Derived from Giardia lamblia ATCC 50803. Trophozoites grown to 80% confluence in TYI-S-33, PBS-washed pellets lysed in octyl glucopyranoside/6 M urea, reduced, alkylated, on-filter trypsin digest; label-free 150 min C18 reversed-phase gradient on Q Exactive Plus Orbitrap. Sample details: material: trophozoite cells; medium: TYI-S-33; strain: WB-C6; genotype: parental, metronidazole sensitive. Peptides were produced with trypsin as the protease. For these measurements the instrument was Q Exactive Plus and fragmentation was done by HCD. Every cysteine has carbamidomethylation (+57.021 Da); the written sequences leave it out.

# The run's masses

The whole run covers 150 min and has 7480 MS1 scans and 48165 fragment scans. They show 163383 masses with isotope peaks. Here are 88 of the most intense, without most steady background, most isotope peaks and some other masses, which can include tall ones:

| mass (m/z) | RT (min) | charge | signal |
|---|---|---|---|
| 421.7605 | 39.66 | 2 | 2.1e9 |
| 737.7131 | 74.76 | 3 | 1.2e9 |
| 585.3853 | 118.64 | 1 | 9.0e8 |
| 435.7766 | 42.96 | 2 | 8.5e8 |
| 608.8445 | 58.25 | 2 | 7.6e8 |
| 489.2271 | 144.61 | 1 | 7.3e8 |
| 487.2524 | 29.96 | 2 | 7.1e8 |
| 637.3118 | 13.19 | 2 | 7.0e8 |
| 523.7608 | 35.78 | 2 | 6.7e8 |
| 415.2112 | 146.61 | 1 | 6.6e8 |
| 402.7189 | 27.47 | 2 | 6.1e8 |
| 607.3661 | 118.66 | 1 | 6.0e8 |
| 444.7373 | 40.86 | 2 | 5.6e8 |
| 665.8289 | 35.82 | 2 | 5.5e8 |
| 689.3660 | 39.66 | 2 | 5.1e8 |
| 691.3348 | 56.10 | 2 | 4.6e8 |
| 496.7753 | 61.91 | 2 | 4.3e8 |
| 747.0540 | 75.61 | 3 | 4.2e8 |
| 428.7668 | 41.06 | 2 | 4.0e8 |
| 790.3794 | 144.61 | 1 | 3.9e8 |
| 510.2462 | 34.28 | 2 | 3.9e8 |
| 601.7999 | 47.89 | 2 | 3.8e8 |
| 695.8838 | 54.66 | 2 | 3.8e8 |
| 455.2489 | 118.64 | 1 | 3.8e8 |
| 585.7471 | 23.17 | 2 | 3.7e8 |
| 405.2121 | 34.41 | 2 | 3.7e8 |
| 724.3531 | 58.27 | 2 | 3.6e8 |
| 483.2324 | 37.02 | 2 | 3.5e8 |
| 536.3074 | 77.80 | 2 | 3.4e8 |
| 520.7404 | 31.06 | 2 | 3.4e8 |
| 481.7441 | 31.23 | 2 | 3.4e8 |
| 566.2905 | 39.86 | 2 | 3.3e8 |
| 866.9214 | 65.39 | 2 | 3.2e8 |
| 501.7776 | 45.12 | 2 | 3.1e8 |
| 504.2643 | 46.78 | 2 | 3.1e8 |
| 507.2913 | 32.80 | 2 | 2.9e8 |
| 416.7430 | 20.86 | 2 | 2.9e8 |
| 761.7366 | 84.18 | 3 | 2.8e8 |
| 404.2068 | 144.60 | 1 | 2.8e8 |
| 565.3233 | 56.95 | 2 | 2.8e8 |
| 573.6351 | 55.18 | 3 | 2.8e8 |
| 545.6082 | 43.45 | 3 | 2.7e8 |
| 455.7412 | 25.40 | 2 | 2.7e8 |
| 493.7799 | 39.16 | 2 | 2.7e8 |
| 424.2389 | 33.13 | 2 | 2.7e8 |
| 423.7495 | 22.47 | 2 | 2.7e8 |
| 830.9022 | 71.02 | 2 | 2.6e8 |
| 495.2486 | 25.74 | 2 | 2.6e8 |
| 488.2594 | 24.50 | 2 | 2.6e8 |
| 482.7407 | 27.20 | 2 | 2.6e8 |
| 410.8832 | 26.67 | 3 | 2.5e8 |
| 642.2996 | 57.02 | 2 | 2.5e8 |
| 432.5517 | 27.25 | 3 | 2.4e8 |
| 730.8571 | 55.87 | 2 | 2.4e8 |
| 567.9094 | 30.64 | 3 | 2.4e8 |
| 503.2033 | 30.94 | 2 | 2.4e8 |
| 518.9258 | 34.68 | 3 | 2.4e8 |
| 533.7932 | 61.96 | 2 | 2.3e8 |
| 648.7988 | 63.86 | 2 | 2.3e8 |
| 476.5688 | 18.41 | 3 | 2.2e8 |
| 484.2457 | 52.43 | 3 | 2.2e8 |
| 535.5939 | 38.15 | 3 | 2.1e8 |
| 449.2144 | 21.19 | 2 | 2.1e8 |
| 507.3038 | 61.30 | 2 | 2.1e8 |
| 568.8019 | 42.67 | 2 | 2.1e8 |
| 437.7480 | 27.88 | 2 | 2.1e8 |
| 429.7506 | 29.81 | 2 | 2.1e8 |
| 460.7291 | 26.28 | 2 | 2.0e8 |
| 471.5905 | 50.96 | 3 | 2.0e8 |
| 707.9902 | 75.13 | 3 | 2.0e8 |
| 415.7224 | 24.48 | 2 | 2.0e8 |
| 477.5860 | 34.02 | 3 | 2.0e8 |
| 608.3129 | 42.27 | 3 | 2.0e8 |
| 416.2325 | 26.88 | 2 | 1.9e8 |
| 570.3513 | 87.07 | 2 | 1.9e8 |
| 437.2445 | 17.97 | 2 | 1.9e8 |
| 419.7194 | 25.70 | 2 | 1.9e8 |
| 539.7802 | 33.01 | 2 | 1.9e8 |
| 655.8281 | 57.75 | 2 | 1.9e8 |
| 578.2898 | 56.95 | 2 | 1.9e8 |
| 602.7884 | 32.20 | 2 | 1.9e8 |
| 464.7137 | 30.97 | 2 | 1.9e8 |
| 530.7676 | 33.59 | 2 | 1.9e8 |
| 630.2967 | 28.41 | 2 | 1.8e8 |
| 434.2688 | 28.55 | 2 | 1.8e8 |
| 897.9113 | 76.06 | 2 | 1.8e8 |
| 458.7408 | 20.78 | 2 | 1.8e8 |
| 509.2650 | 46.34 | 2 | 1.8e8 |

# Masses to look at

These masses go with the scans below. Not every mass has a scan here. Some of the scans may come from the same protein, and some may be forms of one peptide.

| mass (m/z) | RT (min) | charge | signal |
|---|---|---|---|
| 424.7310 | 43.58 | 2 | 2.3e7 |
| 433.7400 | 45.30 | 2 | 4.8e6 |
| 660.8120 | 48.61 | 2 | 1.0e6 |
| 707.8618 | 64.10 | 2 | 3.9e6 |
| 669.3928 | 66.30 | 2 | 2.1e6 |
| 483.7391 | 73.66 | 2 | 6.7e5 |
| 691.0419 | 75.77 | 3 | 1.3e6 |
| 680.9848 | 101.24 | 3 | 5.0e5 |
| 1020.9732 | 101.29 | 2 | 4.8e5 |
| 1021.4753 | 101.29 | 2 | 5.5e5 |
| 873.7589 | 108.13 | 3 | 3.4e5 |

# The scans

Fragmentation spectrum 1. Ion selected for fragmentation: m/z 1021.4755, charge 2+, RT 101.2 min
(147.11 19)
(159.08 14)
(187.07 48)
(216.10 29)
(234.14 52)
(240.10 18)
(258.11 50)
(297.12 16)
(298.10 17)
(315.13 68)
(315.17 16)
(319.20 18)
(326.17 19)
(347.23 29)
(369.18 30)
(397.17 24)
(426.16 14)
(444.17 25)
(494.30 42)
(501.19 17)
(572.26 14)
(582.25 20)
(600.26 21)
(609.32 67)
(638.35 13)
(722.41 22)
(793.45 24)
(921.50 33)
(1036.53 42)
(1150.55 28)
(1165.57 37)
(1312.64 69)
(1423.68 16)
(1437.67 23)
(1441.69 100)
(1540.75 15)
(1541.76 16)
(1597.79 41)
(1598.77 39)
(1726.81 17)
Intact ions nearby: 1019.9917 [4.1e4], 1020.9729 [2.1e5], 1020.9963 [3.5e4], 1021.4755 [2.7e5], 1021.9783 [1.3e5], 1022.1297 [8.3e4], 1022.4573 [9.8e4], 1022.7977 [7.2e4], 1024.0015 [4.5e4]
Fragment ions:
147.11: y1 +K
234.14: y2 +S
347.23: y3 +L
494.30: y4 +F
609.32: y5 +D
722.41: y6 +I
793.45: y7 +A
921.50: y8 +Q
1036.53: y9 +D
1165.57: y10 +E
1312.64: y11 +F
1441.69: y12 +E
1540.75: y13 +V
1597.79: y14 +G
1726.81: y15 +E
187.07: b2 +GE
315.13: b3 +Q
444.17: b4 +E
501.19: b5 +G
600.26: b6 +V
1423.68: y12-H2O
297.12: b3-H2O
298.10: b3-NH3
426.16: b4-H2O
582.25: b6-H2O
159.08: a2
572.26: a6
240.10: internal EQ-H2O
258.11: internal EQ
1541.76: y13 iso1
First choice: GEQEGVEFEDQAIDFLSK isolated at M+1
Certainty: very strong, 99%

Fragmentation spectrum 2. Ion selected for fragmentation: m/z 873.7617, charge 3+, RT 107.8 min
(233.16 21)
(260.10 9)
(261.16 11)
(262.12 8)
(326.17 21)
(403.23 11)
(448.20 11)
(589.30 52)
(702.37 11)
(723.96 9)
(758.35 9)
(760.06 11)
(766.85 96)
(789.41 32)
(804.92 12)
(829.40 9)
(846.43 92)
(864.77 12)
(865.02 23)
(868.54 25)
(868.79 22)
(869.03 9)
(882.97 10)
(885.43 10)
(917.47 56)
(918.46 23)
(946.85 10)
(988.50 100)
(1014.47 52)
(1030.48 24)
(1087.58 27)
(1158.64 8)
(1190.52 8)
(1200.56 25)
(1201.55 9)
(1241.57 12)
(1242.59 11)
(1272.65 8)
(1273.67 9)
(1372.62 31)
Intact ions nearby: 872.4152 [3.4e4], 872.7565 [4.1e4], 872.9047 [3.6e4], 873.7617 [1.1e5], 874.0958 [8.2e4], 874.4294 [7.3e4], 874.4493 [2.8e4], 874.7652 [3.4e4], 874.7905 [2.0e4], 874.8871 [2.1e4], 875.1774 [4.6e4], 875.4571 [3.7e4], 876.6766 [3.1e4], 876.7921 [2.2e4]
Fragment ions:
403.23: y3 +VER
589.30: y5 +GE
702.37: y6 +L
789.41: y7 +S
846.43: y8 +G
917.47: y9 +A
988.50: y10 +A
1087.58: y11 +V
1272.65: y13 +NA
885.43: b8
1014.47: b9 +E
1200.56: b10 +W
766.85: b13^2+ +FNA
829.40: y8-NH3
758.35: b13-NH3^2+
262.12: internal FN
448.20: internal WFN
First choice: [+42.0106]-TDSKPNTVEWFNAVAAGSLGEVER
Certainty: very strong, 99%

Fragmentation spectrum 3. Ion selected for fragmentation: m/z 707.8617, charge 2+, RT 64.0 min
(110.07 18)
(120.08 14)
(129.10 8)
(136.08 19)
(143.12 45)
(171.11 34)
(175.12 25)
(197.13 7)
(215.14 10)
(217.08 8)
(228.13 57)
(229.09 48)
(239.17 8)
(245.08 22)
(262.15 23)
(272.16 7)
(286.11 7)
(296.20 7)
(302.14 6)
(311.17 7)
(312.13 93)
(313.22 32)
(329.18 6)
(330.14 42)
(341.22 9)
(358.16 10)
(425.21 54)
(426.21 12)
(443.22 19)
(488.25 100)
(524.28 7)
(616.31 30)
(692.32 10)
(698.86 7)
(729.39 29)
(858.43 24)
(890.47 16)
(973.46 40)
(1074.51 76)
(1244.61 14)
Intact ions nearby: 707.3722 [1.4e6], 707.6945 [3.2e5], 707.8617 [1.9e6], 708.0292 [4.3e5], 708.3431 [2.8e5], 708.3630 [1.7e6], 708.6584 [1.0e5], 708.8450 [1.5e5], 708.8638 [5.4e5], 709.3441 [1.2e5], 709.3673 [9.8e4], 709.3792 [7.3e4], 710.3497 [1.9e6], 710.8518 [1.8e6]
Fragment ions:
175.12: y1 +R
262.15: y2 +S
488.25: y4 +PE
616.31: y5 +Q
729.39: y6 +L
858.43: y7 +E
973.46: y8 +D
1074.51: y9 +T
1244.61: y11 +GL
171.11: b2 +GL
228.13: b3 +G
341.22: b4 +L
143.12: a2
313.22: a4
698.86: precursor-H2O^2+
197.13: internal LT-H2O
215.14: internal LT
217.08: internal TD
245.08: internal DE
272.16: internal GLT
358.16: internal DEL
First choice: GLGLTDELQPESR
Certainty: very strong, 99%

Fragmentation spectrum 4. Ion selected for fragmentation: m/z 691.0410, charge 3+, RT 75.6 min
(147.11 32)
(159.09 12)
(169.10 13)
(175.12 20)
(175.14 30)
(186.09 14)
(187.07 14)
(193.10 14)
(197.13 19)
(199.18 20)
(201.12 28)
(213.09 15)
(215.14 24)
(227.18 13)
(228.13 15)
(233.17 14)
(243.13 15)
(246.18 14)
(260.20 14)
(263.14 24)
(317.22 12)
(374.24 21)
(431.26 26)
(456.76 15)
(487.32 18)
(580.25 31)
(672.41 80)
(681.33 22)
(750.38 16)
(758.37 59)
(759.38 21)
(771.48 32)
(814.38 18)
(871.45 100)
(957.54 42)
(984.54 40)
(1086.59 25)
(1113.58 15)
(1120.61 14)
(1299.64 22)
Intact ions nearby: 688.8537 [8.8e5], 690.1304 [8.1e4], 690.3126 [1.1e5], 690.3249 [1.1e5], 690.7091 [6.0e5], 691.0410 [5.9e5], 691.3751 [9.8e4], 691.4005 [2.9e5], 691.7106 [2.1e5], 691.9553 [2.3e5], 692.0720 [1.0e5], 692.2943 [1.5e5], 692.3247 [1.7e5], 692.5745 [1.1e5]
Fragment ions:
147.11: y1 +K
260.20: y2 +I
374.24: y3 +N
487.32: y4 +I
672.41: y6 +GQ
771.48: y7 +V
957.54: y9 +GE
1086.59: y10 +E
758.37: b6
871.45: b7 +L
984.54: b8 +I
1113.58: b9 +E
1299.64: b11 +GE
186.09: internal GQ
187.07: internal EG
199.18: internal LI-CO
215.14: internal EL-CO
227.18: internal LI
228.13: internal IN
243.13: internal EL
First choice: IREETELIEGEVGQINIK isolated at M+1
Certainty: very strong, 99%

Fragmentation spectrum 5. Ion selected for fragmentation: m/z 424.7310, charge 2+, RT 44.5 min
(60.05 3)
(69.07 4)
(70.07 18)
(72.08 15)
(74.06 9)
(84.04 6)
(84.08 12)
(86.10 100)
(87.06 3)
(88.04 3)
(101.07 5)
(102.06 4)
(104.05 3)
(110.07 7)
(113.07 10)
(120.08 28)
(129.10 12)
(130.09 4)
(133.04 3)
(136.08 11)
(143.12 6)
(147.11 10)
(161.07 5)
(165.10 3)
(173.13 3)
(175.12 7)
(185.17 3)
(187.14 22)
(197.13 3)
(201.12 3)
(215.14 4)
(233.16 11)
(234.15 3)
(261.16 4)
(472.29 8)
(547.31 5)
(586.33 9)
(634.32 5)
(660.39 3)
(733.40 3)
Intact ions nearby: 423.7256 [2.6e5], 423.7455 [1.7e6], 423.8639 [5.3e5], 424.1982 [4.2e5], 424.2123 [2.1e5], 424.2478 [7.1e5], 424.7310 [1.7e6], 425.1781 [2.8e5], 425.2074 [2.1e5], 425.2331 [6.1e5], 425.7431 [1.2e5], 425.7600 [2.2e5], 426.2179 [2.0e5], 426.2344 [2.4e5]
Fragment ions:
147.11: y1 +K
234.15: y2 +S
547.31: y5 +AEL
660.39: y6 +I
129.10: y1-H2O
130.09: y1-NH3
161.07: a2
60.05: immonium S
84.04: immonium E-H2O
84.08: immonium K-NH3
86.10: immonium L/I
102.06: immonium E
104.05: immonium M
First choice: GMIAELSK
Certainty: moderate, 75%

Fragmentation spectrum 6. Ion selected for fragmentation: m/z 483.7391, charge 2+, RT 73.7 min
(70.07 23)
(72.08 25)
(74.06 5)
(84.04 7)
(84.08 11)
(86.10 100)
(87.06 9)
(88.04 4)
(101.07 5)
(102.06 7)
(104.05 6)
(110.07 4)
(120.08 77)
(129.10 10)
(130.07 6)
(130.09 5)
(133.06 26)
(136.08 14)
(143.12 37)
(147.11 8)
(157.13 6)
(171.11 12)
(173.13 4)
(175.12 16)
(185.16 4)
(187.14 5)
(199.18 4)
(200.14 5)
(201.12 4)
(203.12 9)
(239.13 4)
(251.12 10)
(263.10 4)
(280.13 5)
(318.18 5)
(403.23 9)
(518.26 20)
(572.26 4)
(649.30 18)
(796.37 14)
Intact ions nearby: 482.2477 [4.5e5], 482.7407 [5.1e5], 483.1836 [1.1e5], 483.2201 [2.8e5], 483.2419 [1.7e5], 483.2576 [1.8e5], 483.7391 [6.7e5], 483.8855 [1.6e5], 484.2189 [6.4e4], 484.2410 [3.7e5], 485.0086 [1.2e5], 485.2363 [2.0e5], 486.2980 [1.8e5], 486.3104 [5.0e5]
Fragment ions:
175.12: y1 +R
403.23: y3 +LD
518.26: y4 +D
649.30: y5 +M
796.37: y6 +F
171.11: b2 +GL
318.18: b3 +F
251.12: y4-NH3^2+
143.12: a2
86.10: immonium L/I
88.04: immonium D
104.05: immonium M
120.08: immonium F
First choice: GLFMDLDR
Certainty: very strong, 99%

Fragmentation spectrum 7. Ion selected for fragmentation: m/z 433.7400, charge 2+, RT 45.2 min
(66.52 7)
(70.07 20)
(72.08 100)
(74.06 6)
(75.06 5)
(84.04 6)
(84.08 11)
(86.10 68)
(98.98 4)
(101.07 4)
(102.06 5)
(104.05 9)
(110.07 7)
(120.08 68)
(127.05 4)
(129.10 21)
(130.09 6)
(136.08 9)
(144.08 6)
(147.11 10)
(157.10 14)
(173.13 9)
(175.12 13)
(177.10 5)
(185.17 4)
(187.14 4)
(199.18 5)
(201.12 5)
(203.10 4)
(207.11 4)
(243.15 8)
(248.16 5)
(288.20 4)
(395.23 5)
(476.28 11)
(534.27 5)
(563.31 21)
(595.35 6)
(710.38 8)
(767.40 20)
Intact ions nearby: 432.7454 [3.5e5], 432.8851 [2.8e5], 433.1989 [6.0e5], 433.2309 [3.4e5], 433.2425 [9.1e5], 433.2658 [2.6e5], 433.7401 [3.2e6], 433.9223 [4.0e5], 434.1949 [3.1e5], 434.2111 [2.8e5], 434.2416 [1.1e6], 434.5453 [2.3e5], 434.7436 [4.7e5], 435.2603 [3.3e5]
Fragment ions:
175.12: y1 +R
288.20: y2 +L
476.28: y4 +TS
563.31: y5 +S
710.38: y6 +F
767.40: y7 +G
157.10: b2 +VG
129.10: a2
173.13: internal SL-CO
201.12: internal SL
72.08: immonium V
74.06: immonium T
86.10: immonium L/I
120.08: immonium F
First choice: VGFSTSLR
Certainty: very strong, 99%

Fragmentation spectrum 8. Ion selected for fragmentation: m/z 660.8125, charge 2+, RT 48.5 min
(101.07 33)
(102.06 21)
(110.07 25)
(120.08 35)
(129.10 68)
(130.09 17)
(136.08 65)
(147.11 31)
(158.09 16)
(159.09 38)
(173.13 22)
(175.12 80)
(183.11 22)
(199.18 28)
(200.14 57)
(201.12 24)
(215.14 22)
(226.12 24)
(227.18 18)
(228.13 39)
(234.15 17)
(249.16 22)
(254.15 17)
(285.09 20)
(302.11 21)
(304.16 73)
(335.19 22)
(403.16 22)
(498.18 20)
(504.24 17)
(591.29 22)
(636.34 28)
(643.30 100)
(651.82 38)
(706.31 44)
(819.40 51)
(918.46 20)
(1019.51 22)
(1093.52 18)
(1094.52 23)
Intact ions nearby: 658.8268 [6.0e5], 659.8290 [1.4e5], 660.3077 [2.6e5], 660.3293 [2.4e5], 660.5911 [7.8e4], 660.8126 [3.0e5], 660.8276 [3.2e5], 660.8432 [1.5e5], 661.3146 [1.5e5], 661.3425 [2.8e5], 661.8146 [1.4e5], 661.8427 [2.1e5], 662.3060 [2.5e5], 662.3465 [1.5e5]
Fragment ions:
175.12: y1 +R
591.29: y5
706.31: y6 +D
819.40: y7 +I
918.46: y8 +V
1019.51: y9 +T
302.11: b2 +WD
403.16: b3 +T
158.09: y1-NH3
101.07: immonium Q
159.09: immonium W
First choice: WDTVIDNSSQR
Certainty: very strong, 99%

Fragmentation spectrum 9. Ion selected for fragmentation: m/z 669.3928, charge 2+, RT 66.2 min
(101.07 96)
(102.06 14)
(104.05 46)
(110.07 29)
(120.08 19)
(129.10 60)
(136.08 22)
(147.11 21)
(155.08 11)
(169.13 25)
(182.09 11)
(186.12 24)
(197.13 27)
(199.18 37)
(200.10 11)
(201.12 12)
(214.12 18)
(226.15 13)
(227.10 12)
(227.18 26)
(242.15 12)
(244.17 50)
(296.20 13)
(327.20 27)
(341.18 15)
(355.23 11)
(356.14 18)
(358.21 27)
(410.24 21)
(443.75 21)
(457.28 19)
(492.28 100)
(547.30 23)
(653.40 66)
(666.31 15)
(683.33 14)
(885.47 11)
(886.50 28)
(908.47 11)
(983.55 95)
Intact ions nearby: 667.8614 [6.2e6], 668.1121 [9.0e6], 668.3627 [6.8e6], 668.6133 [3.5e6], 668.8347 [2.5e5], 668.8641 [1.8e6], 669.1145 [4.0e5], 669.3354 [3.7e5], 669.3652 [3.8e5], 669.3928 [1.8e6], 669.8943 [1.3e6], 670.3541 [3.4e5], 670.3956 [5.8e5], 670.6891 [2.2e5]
Fragment ions:
886.50: y8
443.75: y8^2+
983.55: y9 +P
492.28: y9^2+
227.18: b2 +LL
355.23: b3 +Q
547.30: y10-H2O^2+
199.18: a2
101.07: immonium Q
102.06: immonium E
First choice: LLQPPTGELITR
Certainty: strong, 90%

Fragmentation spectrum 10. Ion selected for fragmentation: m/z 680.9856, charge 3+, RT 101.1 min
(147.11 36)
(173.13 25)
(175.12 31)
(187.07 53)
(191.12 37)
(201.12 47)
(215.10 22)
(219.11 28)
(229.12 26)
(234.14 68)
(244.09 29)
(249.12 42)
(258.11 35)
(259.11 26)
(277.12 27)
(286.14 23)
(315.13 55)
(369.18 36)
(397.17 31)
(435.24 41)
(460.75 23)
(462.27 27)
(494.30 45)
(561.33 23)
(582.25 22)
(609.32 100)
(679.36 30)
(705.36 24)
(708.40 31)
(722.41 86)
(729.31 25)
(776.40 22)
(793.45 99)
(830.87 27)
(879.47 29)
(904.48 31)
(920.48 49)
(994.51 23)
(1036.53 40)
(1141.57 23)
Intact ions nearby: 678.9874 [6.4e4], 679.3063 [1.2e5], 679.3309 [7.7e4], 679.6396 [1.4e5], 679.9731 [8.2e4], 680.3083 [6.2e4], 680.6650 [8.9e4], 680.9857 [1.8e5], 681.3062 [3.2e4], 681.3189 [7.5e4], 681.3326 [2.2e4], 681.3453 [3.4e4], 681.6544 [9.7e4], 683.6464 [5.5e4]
Fragment ions:
147.11: y1 +K
234.14: y2 +S
494.30: y4 +FL
609.32: y5 +D
722.41: y6 +I
793.45: y7 +A
1036.53: y9 +DQ
187.07: b2 +GE
315.13: b3 +Q
729.31: b7
904.48: y8-NH3
582.25: b6-H2O
173.13: internal LS-CO
201.12: internal LS
229.12: internal VE
244.09: internal DQ
249.12: internal EF-CO
258.11: internal EQ
259.11: internal EF-H2O
277.12: internal EF
286.14: internal EGV
First choice: GEQEGVEFEDQAIDFLSK
Certainty: very strong, 99%

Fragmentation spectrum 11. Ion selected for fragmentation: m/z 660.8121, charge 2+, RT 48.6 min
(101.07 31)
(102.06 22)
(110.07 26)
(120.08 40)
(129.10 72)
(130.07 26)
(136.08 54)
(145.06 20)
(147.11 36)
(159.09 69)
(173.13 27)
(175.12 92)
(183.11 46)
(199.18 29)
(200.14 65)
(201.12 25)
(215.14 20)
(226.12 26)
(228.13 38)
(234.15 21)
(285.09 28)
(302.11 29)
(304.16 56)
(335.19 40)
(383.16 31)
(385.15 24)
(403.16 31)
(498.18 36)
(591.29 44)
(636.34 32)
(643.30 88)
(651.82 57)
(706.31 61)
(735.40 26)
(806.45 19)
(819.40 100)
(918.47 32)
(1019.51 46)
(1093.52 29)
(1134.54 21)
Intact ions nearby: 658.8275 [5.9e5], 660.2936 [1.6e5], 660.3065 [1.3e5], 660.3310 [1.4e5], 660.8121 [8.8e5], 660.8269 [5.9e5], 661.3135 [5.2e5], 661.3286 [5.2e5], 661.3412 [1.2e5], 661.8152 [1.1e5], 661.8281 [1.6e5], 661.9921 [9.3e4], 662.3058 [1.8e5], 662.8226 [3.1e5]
Same precursor as scan 8 and at about the same time. Recurring here: scan 8's b2, b3, y1, y5, y6, y7, y8 and y9.
Fragment ions:
175.12: y1 +R
591.29: y5
706.31: y6 +D
819.40: y7 +I
918.47: y8 +V
1019.51: y9 +T
1134.54: y10 +D
302.11: b2 +WD
403.16: b3 +T
385.15: b3-H2O
101.07: immonium Q
159.09: immonium W
First choice: WDTVIDNSSQR
Certainty: very strong, 99%

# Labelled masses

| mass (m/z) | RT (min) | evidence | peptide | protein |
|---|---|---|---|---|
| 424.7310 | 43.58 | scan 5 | GMIAELSK (uncertain) | AAA domain-containing protein (A0A644F2V0), if the peptide is right |
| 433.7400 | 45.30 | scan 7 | VGFSTSLR | RuvB-like helicase (A8BU40) |
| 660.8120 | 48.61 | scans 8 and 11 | WDTVIDNSSQR | AAA domain-containing protein (A0A644F2V0) |
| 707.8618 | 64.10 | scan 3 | GLGLTDELQPESR | RuvB-like helicase (A8BU40) |
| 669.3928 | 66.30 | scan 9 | LLQPPTGELITR | RuvB-like helicase (A8BU40) |
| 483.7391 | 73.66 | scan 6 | GLFMDLDR | RuvB-like helicase (A8BU40) |
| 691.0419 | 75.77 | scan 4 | IREETELIEGEVGQINIK isolated at M+1 | RuvB-like helicase (A8BU40) |
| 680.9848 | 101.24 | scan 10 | GEQEGVEFEDQAIDFLSK | RuvB-like helicase (A8BU40) |
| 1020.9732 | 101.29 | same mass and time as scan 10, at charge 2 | GEQEGVEFEDQAIDFLSK | RuvB-like helicase (A8BU40) |
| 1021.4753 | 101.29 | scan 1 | GEQEGVEFEDQAIDFLSK isolated at M+1 | RuvB-like helicase (A8BU40) |
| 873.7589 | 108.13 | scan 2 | [+42.0106]-TDSKPNTVEWFNAVAAGSLGEVER | Ankyrin repeat protein 1 (A0A644F7J0) |

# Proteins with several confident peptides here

- Scans 1, 3, 4, 6, 7, 9 and 10: 6 peptides of RuvB-like helicase (GL50803_0017565, A8BU40). These scans cover residues 23-35, 123-140, 215-226, 366-391 and 422-429 of its 483 residues.